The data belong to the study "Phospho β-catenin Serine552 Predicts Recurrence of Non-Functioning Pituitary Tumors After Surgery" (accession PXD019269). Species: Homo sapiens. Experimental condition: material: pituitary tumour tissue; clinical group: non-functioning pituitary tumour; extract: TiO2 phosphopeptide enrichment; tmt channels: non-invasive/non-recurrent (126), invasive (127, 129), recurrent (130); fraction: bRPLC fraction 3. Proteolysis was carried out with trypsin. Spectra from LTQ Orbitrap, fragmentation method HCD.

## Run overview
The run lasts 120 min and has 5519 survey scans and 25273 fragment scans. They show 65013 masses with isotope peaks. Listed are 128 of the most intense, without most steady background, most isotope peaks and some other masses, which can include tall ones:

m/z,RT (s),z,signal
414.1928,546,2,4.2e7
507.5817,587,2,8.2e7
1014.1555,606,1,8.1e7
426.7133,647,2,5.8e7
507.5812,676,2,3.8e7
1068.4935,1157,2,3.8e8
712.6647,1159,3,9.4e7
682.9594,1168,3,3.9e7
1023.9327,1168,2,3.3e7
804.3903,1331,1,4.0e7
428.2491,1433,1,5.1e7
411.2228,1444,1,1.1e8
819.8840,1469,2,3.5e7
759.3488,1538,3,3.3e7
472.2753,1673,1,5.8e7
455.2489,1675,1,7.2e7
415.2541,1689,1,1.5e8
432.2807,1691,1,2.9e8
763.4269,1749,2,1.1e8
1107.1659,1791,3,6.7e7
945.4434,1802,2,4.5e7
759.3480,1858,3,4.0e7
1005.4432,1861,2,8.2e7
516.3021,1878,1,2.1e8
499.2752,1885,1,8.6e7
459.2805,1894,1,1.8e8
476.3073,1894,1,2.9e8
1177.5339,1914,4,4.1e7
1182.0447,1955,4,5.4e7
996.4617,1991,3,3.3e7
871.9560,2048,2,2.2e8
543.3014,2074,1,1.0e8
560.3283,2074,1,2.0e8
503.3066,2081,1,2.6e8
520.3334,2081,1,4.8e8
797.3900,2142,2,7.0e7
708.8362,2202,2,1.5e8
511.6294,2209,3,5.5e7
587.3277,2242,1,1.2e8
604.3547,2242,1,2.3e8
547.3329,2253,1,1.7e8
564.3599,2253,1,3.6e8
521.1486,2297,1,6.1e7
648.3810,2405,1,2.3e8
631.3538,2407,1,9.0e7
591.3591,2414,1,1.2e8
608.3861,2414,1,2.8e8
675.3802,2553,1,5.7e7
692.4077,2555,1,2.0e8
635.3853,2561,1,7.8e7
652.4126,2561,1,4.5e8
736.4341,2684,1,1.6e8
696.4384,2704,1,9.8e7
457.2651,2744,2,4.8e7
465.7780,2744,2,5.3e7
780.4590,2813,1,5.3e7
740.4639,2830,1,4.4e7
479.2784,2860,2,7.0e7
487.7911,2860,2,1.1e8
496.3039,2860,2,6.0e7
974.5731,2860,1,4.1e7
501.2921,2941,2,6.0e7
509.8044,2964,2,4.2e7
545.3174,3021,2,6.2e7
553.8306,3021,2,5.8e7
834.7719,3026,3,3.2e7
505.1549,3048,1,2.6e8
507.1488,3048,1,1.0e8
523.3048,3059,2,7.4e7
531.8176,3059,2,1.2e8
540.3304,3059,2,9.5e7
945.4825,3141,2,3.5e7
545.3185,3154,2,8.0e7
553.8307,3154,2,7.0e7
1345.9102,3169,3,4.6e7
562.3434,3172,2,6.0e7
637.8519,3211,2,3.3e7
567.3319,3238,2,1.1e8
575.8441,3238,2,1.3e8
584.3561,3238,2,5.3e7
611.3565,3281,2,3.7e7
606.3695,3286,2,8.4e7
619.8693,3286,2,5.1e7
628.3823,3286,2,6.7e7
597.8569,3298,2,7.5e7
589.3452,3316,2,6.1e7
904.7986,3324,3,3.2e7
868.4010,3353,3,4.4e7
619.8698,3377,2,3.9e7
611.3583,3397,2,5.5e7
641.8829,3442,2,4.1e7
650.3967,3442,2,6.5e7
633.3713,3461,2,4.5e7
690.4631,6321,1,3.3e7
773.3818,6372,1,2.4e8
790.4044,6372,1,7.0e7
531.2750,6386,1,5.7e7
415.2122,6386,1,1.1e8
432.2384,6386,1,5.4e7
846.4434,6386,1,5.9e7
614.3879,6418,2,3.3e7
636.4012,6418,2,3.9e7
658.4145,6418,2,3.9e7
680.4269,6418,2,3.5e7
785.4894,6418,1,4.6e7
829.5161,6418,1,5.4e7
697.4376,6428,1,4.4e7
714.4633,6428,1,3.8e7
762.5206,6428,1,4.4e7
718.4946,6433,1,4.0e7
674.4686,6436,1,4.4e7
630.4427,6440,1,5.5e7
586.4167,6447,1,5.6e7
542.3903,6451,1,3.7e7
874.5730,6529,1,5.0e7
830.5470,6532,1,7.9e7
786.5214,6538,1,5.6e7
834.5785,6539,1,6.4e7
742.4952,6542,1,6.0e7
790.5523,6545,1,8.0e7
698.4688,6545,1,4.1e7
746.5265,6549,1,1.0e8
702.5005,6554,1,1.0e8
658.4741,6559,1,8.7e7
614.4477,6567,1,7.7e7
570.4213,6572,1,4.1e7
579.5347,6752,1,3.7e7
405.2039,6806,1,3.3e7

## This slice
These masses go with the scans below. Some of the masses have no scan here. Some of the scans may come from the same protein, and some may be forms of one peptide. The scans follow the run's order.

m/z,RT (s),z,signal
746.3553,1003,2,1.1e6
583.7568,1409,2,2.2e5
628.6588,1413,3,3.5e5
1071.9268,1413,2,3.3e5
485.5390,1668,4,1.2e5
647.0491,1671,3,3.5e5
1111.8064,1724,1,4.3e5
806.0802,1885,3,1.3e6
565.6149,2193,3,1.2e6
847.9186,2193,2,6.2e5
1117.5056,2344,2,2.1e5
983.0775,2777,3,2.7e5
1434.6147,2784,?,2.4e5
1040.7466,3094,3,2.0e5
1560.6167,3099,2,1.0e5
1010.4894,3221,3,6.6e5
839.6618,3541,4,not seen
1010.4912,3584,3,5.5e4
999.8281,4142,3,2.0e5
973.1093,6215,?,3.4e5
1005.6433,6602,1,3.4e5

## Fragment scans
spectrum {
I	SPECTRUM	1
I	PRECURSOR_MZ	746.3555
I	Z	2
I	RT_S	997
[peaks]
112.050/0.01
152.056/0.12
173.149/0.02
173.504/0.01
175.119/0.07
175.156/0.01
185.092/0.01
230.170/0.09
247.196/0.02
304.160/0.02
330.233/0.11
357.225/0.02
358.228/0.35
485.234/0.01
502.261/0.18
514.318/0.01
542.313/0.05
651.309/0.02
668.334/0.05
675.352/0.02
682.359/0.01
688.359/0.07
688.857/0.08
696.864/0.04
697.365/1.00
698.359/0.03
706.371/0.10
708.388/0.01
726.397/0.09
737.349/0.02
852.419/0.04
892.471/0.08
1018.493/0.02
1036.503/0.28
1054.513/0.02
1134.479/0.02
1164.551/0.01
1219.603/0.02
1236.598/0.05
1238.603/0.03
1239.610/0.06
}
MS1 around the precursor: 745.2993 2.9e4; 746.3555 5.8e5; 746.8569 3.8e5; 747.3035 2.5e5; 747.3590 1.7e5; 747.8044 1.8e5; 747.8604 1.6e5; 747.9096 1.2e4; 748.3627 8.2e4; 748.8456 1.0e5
Sequence: [+229.1629]-QPSPSPS[+79.9663]PTER (confident, 98%)
From: Protein PML (PML, P29590)
Peak annotations:
ion	m/z
y1	175.12
y2	304.16
y4	502.26
y10	1134.48
b1	358.23
b3	542.31
b5	726.40
y4-17	485.23
y6-98	668.33
y8-98	852.42
y10-98	1036.50
b5-18	708.39
b7-98	892.47
b10-98	1219.60
a1	330.23
a3	514.32
parent-98^2	697.37
parent-18^2	737.35
PS internal	185.09
tag ion	230.17

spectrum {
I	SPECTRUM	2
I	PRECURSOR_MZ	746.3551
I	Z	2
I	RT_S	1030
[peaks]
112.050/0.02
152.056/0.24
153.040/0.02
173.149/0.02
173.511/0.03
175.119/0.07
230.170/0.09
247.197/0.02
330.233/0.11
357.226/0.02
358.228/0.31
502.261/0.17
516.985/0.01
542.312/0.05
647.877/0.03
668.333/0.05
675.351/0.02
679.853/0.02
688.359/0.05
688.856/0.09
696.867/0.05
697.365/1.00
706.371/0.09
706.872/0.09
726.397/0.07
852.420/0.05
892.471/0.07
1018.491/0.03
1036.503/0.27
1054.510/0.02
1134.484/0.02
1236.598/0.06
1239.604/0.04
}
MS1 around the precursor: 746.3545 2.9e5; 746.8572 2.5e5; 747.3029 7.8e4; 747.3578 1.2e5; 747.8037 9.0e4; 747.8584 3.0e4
The same precursor as scan 1. Recurring here: scan 1's b1, b3, b5, y1, y4 and y10.
Sequence: [+229.1629]-QPSPSPS[+79.9663]PTER (confident, 98%)
From: Protein PML (PML, P29590)
Peak annotations:
ion	m/z
y1	175.12
y4	502.26
y10	1134.48
b1	358.23
b3	542.31
b5	726.40
y6-98	668.33
y8-98	852.42
y10-98	1036.50
b7-98	892.47
a1	330.23
parent-98^2	697.37
tag ion	230.17

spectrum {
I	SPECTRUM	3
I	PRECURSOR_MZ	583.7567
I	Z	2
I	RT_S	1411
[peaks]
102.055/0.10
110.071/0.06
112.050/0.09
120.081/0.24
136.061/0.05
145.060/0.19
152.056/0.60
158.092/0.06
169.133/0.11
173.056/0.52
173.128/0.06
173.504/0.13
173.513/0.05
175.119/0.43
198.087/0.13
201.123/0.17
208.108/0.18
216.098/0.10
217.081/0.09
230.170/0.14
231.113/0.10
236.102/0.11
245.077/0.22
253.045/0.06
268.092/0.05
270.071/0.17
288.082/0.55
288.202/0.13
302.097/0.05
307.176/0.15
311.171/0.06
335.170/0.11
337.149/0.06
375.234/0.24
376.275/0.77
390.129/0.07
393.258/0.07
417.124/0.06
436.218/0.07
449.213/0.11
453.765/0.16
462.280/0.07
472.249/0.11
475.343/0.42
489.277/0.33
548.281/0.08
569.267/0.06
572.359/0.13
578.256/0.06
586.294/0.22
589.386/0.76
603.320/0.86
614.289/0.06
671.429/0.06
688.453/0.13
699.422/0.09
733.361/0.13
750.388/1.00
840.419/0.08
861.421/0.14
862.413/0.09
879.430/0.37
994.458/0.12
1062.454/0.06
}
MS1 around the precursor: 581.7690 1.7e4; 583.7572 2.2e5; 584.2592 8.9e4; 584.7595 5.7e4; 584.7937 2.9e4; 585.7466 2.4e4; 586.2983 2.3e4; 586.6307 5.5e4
Sequence: DGDEFNNSIR (confident, 99%)
From: Dedicator of cytokinesis protein 5 (DOCK5, Q9H7D0)
Peak annotations:
ion	m/z
y1	175.12
y2	288.20
y3	375.23
y4	489.28
y5	603.32
y6	750.39
y7	879.43
y8	994.46
b2	173.06
b3	288.08
b4	417.12
y1-17	158.09
y4-17	472.25
y5-17	586.29
y6-17	733.36
y7-18	861.42
b3-18	270.07
a2	145.06
SI-28 internal	173.13
SI internal	201.12
DE-28 internal	217.08
DE internal	245.08
GDE internal	302.10
E immonium	102.06
F immonium	120.08

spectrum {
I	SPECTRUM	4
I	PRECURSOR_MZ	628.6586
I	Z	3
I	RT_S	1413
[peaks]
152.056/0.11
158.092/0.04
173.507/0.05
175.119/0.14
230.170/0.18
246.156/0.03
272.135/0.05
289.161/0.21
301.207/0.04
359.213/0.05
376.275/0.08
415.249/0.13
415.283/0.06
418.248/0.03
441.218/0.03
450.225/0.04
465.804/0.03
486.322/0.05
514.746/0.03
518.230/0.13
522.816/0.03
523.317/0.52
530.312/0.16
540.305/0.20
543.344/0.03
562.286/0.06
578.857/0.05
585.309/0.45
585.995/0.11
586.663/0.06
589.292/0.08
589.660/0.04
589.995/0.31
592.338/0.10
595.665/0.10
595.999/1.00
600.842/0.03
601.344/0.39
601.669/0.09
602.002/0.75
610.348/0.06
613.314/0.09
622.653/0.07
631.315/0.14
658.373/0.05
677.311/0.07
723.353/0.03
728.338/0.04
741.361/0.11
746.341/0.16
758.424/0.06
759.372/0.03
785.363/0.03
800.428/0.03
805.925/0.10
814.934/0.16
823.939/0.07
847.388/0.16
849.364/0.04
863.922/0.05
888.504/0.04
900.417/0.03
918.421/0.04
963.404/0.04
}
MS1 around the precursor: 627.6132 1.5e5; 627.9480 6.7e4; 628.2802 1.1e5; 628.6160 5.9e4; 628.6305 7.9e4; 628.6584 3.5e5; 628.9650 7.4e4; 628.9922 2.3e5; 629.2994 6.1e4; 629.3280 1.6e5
Sequence: [+229.1629]-ELK[+229.1629]TDSS[+79.9663]PNQAR (fairly confident, 85%) or [+229.1629]-ELK[+229.1629]TDS[+79.9663]SPNQAR (doubtful, 10%)
Too few site-determining ions to place the modification firmly.
From: Polypyrimidine tract-binding protein 1 (PTBP1, P26599)
Peak annotations, taking the likeliest candidate:
ion	m/z
y1	175.12
y2	246.16
y5	585.31
b1	359.21
b3^2	415.28
b4^2	465.80
b5^2	523.32
y1-17	158.09
y7-98	741.36
b7-98^2	601.34
parent-98^3	596.00
parent-18^3	622.65
tag ion	230.17

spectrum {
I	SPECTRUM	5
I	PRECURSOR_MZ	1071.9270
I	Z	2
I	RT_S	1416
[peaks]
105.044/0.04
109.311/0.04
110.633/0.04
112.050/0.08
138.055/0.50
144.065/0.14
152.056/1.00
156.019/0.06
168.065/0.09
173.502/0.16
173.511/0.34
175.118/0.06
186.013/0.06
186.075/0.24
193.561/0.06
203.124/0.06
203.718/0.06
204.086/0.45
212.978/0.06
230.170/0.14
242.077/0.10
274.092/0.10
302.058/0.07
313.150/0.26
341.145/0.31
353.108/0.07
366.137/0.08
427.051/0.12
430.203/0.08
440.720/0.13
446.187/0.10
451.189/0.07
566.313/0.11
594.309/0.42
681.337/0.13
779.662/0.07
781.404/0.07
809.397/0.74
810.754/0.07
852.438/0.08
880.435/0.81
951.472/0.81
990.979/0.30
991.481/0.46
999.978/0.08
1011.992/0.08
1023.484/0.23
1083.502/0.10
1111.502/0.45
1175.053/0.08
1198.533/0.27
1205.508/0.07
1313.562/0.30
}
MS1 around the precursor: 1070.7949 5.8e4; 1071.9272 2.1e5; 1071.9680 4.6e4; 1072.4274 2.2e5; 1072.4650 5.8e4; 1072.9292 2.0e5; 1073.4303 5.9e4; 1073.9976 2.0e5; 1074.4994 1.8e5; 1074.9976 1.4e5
Sequence: [+229.1629]-GGSYSQAAC[+57.0215]SDSAQGS[+79.9663]DVS (tentative, 50%) or [+229.1629]-GGSYSQAAC[+57.0215]SDS[+79.9663]AQGSDVS (tentative, 45%)
Too few site-determining ions to place the modification firmly.
From: HLA class I histocompatibility antigen, B alpha chain (HLA-B, P01889)
Peak annotations, taking the likeliest candidate:
ion	m/z
b4	594.31
b5	681.34
b6	809.40
b7	880.44
b8	951.47
b9	1111.50
b10	1198.53
b11	1313.56
y5-98	446.19
a4	566.31
a6	781.40
a7	852.44
a9	1083.50
tag ion	230.17

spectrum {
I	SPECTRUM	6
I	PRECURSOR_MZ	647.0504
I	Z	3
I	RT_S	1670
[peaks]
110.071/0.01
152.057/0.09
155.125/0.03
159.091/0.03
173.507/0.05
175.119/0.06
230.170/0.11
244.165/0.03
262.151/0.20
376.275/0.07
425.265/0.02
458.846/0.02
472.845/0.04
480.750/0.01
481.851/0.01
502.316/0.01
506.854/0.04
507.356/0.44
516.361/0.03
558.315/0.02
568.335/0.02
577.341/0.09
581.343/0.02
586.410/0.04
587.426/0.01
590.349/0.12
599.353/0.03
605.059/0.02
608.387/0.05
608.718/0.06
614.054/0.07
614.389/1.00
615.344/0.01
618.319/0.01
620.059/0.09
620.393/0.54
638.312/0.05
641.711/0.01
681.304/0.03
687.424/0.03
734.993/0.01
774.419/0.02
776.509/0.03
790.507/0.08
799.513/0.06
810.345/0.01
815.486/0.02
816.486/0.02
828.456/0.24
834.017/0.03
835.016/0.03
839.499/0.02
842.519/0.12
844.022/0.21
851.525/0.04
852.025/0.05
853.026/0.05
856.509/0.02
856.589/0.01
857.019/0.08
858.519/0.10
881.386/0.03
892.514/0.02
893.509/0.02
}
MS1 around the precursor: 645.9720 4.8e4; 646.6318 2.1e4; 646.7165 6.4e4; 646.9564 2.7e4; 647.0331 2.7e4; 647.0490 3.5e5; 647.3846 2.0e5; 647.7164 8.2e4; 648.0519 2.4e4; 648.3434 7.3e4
Sequence: [+229.1629]-K[+229.1629]K[+229.1629]S[+79.9663]PIINESR (confident, 99%)
From: Serine/threonine-protein kinase PRP4 homolog (PRP4K, Q13523)
Peak annotations:
ion	m/z
y1	175.12
y2	262.15
y5	618.32
y7	828.46
b1	587.43
b2^2	472.85
b8^2	839.50
b3-98^2	507.36
b8-98^2	790.51
b9-98^2	834.02
parent-98^3	614.39
tag ion	230.17

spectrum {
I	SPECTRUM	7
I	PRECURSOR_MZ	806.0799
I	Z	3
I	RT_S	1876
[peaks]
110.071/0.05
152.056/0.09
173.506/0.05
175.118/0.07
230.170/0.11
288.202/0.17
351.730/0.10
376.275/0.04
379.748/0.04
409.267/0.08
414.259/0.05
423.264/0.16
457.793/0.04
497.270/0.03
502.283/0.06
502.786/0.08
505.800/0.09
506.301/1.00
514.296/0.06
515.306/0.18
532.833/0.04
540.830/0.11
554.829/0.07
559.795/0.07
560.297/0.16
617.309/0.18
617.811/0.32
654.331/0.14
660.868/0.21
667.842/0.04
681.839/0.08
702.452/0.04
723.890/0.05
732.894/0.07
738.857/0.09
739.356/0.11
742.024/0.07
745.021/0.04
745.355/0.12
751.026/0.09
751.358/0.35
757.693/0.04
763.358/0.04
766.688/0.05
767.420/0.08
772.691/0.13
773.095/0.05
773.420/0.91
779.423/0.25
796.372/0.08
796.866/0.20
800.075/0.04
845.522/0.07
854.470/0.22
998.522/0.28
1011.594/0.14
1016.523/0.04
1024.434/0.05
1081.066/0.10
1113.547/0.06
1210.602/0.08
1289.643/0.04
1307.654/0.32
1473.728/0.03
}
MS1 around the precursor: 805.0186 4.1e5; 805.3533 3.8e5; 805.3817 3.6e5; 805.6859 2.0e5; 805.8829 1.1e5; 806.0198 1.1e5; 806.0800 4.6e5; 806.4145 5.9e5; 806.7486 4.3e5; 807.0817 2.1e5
Sequence: [+229.1629]-GNK[+229.1629]SPS[+79.9663]PPDGSPAATPEIR (confident, 98%)
From: Myc box-dependent-interacting protein 1 (BIN1, O00499)
Peak annotations:
ion	m/z
y1	175.12
y2	288.20
y4	514.30
y8	854.47
y10	998.52
y11	1113.55
y12	1210.60
y13	1307.65
y13^2	654.33
b3^2	379.75
b4	845.52
b4^2	423.26
y4-17	497.27
y13-18	1289.64
y15-98	1473.73
y18-98^2	1016.52
b4-18^2	414.26
b6-98	1011.59
b6-98^2	506.30
b7-98^2	554.83
b9-98^2	660.87
b11-98^2	732.89
parent-98^3	773.42
parent-18^3	800.08
tag ion	230.17

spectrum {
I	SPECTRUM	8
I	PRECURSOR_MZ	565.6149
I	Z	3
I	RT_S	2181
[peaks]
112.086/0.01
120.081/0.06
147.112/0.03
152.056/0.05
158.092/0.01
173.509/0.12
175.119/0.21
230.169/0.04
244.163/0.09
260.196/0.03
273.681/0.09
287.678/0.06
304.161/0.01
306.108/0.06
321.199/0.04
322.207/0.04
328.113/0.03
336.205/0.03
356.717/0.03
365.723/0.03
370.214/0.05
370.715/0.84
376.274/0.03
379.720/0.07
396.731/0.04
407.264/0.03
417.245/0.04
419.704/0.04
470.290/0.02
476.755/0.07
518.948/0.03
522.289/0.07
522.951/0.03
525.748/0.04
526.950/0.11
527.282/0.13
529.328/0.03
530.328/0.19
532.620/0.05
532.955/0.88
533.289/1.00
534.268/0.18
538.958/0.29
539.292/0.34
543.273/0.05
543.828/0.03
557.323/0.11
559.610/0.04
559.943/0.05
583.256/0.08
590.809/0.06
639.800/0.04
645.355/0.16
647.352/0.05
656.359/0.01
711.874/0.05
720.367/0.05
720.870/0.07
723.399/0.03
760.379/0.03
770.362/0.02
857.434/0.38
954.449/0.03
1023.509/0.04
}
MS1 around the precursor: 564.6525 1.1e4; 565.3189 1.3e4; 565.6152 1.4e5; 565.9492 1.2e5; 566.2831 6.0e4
Sequence: [+229.1629]-TRSPS[+79.9663]PDDILER (confident, 99%)
From: Serine/threonine-protein kinase PRP4 homolog (PRP4K, Q13523)
Peak annotations:
ion	m/z
y1	175.12
y2	304.16
y3	417.25
y4	530.33
y5	645.36
y6	760.38
y7	857.43
b2^2	244.16
b3^2	287.68
b4^2	336.21
b5^2	419.70
b7^2	525.75
b8^2	583.26
b9^2	639.80
y1-17	158.09
y9-98	1023.51
b2-17	470.29
b3-17	557.32
b5-98^2	370.72
b7-98^2	476.76
b8-98^2	534.27
b9-98^2	590.81
b10-98^2	647.35
b11-98^2	711.87
parent-98^3	532.96
parent-18^3	559.61
parent-17^3	559.94
PDD internal	328.11
R-17 immonium	112.09
tag ion	230.17
parent-98^3 13C	533.29

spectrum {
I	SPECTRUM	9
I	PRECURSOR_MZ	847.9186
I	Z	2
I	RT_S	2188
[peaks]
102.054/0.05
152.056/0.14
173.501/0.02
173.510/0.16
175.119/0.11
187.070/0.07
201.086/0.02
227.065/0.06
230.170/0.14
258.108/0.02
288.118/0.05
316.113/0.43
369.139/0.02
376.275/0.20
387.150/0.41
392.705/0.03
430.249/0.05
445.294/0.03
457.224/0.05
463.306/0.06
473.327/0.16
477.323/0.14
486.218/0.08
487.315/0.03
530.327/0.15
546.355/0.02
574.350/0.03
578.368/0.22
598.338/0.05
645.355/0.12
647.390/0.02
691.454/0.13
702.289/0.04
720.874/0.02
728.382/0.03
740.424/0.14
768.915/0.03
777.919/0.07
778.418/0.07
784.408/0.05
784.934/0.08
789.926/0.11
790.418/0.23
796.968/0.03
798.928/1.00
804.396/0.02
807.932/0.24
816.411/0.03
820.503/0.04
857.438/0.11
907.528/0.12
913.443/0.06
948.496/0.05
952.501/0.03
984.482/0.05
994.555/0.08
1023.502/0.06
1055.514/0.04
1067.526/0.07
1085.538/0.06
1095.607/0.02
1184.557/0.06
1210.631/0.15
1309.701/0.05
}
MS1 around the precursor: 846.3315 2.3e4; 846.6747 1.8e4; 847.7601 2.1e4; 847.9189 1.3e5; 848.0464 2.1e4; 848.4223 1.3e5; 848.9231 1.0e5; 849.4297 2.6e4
Same neutral mass as scan 8, at another charge and at about the same time. The peaks in common include scan 8's y1, y4, y5 and y7.
Sequence: [+229.1629]-TRSPS[+79.9663]PDDILER (confident, 98%)
From: Serine/threonine-protein kinase PRP4 homolog (PRP4K, Q13523)
Peak annotations:
ion	m/z
y1	175.12
y4	530.33
y5	645.36
y7	857.44
b2	487.32
b3	574.35
y9-98	1023.50
b5-98	740.42
b7-98	952.50
b8-98	1067.53
a3	546.36
parent-98^2	798.93
E immonium	102.05
tag ion	230.17

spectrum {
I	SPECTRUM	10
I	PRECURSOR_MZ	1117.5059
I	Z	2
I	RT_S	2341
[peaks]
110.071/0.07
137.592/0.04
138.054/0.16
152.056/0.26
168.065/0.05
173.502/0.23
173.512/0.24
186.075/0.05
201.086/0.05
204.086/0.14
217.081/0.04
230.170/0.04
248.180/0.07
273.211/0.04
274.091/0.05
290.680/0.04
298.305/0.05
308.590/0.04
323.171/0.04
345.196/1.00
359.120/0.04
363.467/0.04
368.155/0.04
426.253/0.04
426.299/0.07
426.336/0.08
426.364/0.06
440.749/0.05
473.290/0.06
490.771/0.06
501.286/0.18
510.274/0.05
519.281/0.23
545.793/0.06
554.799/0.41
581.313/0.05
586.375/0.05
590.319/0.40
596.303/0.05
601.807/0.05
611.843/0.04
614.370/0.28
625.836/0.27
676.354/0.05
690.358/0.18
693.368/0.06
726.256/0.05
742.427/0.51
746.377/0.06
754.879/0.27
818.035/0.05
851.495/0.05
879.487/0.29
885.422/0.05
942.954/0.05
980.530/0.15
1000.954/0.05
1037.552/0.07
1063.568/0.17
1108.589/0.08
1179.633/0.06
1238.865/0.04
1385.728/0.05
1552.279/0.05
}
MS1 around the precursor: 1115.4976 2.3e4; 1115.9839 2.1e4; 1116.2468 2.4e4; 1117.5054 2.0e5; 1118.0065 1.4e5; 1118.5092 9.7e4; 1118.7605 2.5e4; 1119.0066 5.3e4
Sequence: [+229.1629]-N[+0.9840]GVIQHTGAAAEEFNDDTD (confident, 99%)
From: E3 ubiquitin-protein ligase RNF139 (RNF139, Q8WU17)
Peak annotations:
ion	m/z
y6	726.26
b1	345.20
b3	501.29
b4	614.37
b5	742.43
b6	879.49
b7	980.53
b8	1037.55
b9	1108.59
b9^2	554.80
b10	1179.63
b10^2	590.32
b11^2	625.84
b12^2	690.36
b13^2	754.88
b16^2	942.95
y2-18	217.08
b9-18^2	545.79
b10-18^2	581.31
a3	473.29
a4	586.38
a6	851.50
AE internal	201.09
H immonium	110.07
tag ion	230.17

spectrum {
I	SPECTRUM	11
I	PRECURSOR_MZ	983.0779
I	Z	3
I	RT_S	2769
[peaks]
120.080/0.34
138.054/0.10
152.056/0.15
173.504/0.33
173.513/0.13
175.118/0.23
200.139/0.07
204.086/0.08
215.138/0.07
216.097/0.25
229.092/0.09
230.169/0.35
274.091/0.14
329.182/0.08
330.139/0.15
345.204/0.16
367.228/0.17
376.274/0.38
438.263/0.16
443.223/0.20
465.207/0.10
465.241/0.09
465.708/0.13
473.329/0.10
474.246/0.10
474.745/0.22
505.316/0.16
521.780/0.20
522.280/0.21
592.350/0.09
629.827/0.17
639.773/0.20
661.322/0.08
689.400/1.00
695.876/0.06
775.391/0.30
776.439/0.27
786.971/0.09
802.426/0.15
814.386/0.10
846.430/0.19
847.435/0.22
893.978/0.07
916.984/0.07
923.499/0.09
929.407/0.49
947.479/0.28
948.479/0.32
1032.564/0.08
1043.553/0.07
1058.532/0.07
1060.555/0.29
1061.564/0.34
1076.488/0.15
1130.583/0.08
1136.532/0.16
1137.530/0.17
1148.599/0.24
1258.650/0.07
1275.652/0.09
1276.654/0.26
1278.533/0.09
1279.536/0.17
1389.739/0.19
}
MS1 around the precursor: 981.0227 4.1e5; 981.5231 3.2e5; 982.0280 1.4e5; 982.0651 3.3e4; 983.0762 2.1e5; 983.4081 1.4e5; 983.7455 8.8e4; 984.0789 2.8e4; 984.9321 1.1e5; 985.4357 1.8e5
Sequence: [+229.1629]-HASSSDDFSDFSDDS[+79.9663]DFSPSEK[+229.1629] (tentative, 50%) or [+229.1629]-HASSSDDFSDFS[+79.9663]DDSDFSPSEK[+229.1629] (tentative, 45%)
Too few site-determining ions to place the modification firmly.
From: Zinc finger CCCH domain-containing protein 4 (ZC3H4, Q9UPT8)
Peak annotations, taking the likeliest candidate:
ion	m/z
y1	376.27
y2	505.32
y3	592.35
y4	689.40
y4^2	345.20
y5	776.44
y6	923.50
b1	367.23
b2	438.26
b6	814.39
b7	929.41
b7^2	465.21
b8	1076.49
b10	1278.53
b10^2	639.77
F immonium	120.08
tag ion	230.17

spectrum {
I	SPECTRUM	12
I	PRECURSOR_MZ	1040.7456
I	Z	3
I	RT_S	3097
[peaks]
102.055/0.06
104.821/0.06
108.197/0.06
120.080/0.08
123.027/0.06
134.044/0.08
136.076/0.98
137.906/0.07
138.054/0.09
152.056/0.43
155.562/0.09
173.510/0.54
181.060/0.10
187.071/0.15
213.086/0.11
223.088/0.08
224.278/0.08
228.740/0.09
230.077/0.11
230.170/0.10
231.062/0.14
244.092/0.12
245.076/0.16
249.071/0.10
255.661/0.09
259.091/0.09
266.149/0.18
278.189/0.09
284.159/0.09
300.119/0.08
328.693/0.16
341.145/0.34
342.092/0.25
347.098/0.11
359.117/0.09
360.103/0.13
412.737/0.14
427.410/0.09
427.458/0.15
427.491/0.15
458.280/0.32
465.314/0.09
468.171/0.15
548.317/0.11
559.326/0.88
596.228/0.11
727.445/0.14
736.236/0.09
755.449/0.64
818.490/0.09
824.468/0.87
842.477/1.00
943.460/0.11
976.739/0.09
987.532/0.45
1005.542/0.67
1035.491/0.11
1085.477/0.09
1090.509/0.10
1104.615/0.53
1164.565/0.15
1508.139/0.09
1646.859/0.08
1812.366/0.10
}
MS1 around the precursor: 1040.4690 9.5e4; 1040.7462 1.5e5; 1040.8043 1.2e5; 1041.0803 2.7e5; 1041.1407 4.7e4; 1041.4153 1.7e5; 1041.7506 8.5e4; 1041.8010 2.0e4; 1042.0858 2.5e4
Sequence: [+229.1629]-VETPVSYVGEDDEEDDDFNENDEDD (fairly confident, 90%)
From: Transcription factor Dp-1 (TFDP1, Q14186)
Peak annotations:
ion	m/z
y1	134.04
y2	249.07
b2	458.28
b3	559.33
b5	755.45
b6	842.48
b7	1005.54
b8	1104.62
y2-18	231.06
y3-18	360.10
b6-18	824.47
b7-18	987.53
GE internal	187.07
ND internal	230.08
NE internal	244.09
ED internal	245.08
EE internal	259.09
PVS-18 internal	266.15
PVS internal	284.16
END internal	359.12
E immonium	102.06
F immonium	120.08
Y immonium	136.08
tag ion	230.17

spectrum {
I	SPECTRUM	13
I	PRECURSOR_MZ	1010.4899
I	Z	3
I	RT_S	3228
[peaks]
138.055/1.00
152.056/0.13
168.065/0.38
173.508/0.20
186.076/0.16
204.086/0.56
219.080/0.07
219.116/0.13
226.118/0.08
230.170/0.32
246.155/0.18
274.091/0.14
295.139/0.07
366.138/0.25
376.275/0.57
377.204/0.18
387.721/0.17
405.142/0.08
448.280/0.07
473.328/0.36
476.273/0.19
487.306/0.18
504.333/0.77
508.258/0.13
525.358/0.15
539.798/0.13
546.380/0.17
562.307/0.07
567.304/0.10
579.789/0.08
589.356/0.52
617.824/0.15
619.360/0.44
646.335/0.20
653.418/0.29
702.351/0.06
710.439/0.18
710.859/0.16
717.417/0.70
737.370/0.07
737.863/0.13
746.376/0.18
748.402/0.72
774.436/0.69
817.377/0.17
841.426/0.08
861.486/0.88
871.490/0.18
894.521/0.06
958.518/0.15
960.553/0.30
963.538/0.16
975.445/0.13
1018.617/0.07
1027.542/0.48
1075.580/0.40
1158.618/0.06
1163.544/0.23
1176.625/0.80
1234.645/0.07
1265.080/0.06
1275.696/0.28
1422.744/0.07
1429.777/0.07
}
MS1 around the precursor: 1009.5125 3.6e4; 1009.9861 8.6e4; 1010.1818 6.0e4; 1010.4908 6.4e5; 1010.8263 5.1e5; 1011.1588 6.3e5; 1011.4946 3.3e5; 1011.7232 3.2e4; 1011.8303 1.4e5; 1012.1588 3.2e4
Sequence: [+229.1629]-M[+15.9949]VIQGPSS[+79.9663]PQGEAM[+15.9949]VTDVLEDQK[+229.1629] (confident, 98%)
From: TP53-binding protein 1 (TP53BP1, Q12888)
Peak annotations:
ion	m/z
y1	376.28
y2	504.33
y3	619.36
y4	748.40
y5	861.49
y6	960.55
y7	1075.58
y8	1176.63
y9	1275.70
b1	377.20
b2	476.27
b3	589.36
b4	717.42
b5	774.44
b6	871.49
b7	958.52
y2-17	487.31
y8-18	1158.62
y11-64	1429.78
b3-64	525.36
b4-64	653.42
b5-64	710.44
b7-64	894.52
b8-98	1027.54
a2	448.28
AM[+15.9949] internal	219.08
PQ internal	226.12
GEAM[+15.9949] internal	405.14
tag ion	230.17

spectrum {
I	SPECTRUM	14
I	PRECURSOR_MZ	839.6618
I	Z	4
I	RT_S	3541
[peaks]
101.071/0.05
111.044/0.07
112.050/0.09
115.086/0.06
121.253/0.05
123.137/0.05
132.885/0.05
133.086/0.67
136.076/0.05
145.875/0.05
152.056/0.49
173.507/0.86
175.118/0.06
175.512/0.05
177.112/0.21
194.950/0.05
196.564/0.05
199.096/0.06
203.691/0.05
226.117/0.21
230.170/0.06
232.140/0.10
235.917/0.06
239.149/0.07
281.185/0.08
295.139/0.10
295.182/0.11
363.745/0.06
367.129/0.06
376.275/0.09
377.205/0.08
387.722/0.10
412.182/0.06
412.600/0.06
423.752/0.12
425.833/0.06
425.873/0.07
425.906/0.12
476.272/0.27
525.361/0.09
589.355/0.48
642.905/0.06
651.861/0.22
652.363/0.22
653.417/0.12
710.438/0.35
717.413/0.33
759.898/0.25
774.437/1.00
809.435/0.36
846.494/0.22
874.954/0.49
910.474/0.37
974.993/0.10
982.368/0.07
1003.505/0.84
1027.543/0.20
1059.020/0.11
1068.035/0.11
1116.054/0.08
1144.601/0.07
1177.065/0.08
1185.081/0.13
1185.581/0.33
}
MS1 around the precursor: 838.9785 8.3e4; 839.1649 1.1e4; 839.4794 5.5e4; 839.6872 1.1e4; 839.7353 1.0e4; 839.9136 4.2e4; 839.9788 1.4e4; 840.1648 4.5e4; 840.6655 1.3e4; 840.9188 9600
Compared with scan 13, this peptide measures about 326.17 Da heavier. Shared peaks include scan 13's b1, b2, b3, b4 and b5.
Sequence: [+229.1629]-M[+15.9949]VIQGPSS[+79.9663]PQGEAMVTDVLEDQK[+229.1629]EGR (leaning, 80%) or [+229.1629]-M[+15.9949]VIQGPS[+79.9663]SPQGEAMVTDVLEDQK[+229.1629]EGR (doubtful, 20%)
Too few site-determining ions to place the modification firmly.
From: TP53-binding protein 1 (TP53BP1, Q12888)
Peak annotations, taking the likeliest candidate:
ion	m/z
y1	175.12
y2	232.14
y5	846.49
y5^2	423.75
y9^2	651.86
y11^2	759.90
y12^2	809.44
y13^2	874.95
y14^2	910.47
y15^2	974.99
y16^2	1003.51
y18^2	1116.05
b1	377.21
b2	476.27
b3	589.36
b4	717.41
b5	774.44
y17-17^2	1059.02
b3-64	525.36
b4-64	653.42
b5-64	710.44
b8-98	1027.54
PQ internal	226.12
PQGE internal	412.18
Q immonium	101.07
tag ion	230.17
y9^2 13C	652.36

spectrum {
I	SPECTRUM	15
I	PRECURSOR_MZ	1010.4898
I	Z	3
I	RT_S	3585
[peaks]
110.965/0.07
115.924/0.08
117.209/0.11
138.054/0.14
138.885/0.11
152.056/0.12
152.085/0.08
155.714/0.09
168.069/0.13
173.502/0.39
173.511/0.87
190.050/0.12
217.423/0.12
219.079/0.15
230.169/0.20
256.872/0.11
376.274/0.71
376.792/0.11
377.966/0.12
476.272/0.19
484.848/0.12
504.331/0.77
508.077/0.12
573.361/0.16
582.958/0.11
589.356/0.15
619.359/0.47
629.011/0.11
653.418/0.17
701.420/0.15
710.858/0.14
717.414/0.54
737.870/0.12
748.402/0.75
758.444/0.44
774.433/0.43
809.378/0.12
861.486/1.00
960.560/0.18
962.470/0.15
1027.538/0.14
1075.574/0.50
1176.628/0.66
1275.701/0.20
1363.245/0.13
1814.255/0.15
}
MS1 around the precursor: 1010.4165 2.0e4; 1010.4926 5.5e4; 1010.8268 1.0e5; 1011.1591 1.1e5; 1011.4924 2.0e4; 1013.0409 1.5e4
The same precursor as scan 13, but 6 min later. Shared peaks include scan 13's y2, y3, y4, y5, y6, y7, y8 and y9.
Sequence: [+229.1629]-M[+15.9949]VIQGPSS[+79.9663]PQGEAM[+15.9949]VTDVLEDQK[+229.1629] (leaning, 75%) or [+229.1629]-M[+15.9949]VIQGPS[+79.9663]SPQGEAM[+15.9949]VTDVLEDQK[+229.1629] (doubtful, 25%)
Too few site-determining ions to place the modification firmly.
From: TP53-binding protein 1 (TP53BP1, Q12888)
Peak annotations, taking the likeliest candidate:
ion	m/z
y1	376.27
y2	504.33
y3	619.36
y4	748.40
y5	861.49
y6	960.56
y7	1075.57
y8	1176.63
y9	1275.70
b2	476.27
b3	589.36
b4	717.41
b5	774.43
b4-64	653.42
b8-98	1027.54
AM[+15.9949] internal	219.08
tag ion	230.17

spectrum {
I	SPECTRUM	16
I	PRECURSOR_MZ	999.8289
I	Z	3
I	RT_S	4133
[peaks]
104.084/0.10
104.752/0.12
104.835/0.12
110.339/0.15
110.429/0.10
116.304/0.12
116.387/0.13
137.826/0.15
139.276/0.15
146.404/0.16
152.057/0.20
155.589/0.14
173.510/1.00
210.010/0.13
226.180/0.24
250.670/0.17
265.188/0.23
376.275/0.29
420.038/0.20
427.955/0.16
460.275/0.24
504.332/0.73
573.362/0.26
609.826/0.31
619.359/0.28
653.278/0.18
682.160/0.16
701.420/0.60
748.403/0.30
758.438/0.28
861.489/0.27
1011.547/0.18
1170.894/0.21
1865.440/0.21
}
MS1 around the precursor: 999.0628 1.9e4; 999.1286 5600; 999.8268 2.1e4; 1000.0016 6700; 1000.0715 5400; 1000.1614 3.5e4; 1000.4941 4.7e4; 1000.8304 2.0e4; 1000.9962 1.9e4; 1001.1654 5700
Against scan 13, the neutral mass is about 31.98 Da lighter. Recurring here: that scan's y1, y2, y3, y4 and y5.
Sequence: [+229.1629]-MVIQGPSS[+79.9663]PQGEAMVTDVLEDQK[+229.1629] (leaning, 65%) or [+229.1629]-MVIQGPS[+79.9663]SPQGEAMVTDVLEDQK[+229.1629] (doubtful, 20%) or something else (doubtful, 15%)
Too few site-determining ions to place the modification firmly.
From: TP53-binding protein 1 (TP53BP1, Q12888)
Peak annotations, taking the likeliest candidate:
ion	m/z
y1	376.28
y2	504.33
y3	619.36
y4	748.40
y5	861.49
b2	460.28
b3	573.36
b4	701.42
b5	758.44
b8-98	1011.55

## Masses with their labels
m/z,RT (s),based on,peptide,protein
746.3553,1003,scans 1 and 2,[+229.1629]-QPSPSPS[+79.9663]PTER,PML
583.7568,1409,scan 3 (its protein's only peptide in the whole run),DGDEFNNSIR,DOCK5 (rests on one peptide)
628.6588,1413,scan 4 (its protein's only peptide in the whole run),[+229.1629]-ELK[+229.1629]TDSS[+79.9663]PNQAR (site uncertain),PTBP1 (rests on one peptide)
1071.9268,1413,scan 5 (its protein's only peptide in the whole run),[+229.1629]-GGSYSQAAC[+57.0215]SDSAQGS[+79.9663]DVS (site uncertain),HLA-B (rests on one peptide)
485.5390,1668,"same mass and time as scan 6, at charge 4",[+229.1629]-K[+229.1629]K[+229.1629]S[+79.9663]PIINESR,PRP4K
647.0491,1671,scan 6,[+229.1629]-K[+229.1629]K[+229.1629]S[+79.9663]PIINESR,PRP4K
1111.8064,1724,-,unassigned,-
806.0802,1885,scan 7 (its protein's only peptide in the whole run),[+229.1629]-GNK[+229.1629]SPS[+79.9663]PPDGSPAATPEIR,BIN1 (rests on one peptide)
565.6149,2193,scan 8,[+229.1629]-TRSPS[+79.9663]PDDILER,PRP4K
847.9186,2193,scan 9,[+229.1629]-TRSPS[+79.9663]PDDILER,PRP4K
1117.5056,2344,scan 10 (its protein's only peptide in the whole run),[+229.1629]-N[+0.9840]GVIQHTGAAAEEFNDDTD,RNF139 (rests on one peptide)
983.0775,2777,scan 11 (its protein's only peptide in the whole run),[+229.1629]-HASSSDDFSDFSDDS[+79.9663]DFSPSEK[+229.1629] (site uncertain),ZC3H4 (rests on one peptide)
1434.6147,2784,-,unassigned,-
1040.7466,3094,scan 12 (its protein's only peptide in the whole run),[+229.1629]-VETPVSYVGEDDEEDDDFNENDEDD,TFDP1 (rests on one peptide)
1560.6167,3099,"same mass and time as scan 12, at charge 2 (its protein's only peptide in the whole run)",[+229.1629]-VETPVSYVGEDDEEDDDFNENDEDD,TFDP1 (rests on one peptide)
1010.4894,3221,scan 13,[+229.1629]-M[+15.9949]VIQGPSS[+79.9663]PQGEAM[+15.9949]VTDVLEDQK[+229.1629],TP53BP1
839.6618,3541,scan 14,[+229.1629]-M[+15.9949]VIQGPSS[+79.9663]PQGEAMVTDVLEDQK[+229.1629]EGR (site uncertain),TP53BP1
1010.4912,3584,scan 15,[+229.1629]-M[+15.9949]VIQGPSS[+79.9663]PQGEAM[+15.9949]VTDVLEDQK[+229.1629] (site uncertain),TP53BP1
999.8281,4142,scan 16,[+229.1629]-MVIQGPSS[+79.9663]PQGEAMVTDVLEDQK[+229.1629] (site uncertain),TP53BP1
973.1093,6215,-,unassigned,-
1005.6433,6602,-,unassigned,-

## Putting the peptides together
- Scans 6, 8 and 9: 2 peptides of Serine/threonine-protein kinase PRP4 homolog (PRP4K, Q13523). These scans cover residues 275-284 and 576-587 of its 1007 residues.
- Scans 13, 14, 15 and 16: 2 peptides of TP53-binding protein 1 (TP53BP1, Q12888). These scans cover residues 1107-1132 of its 1972 residues.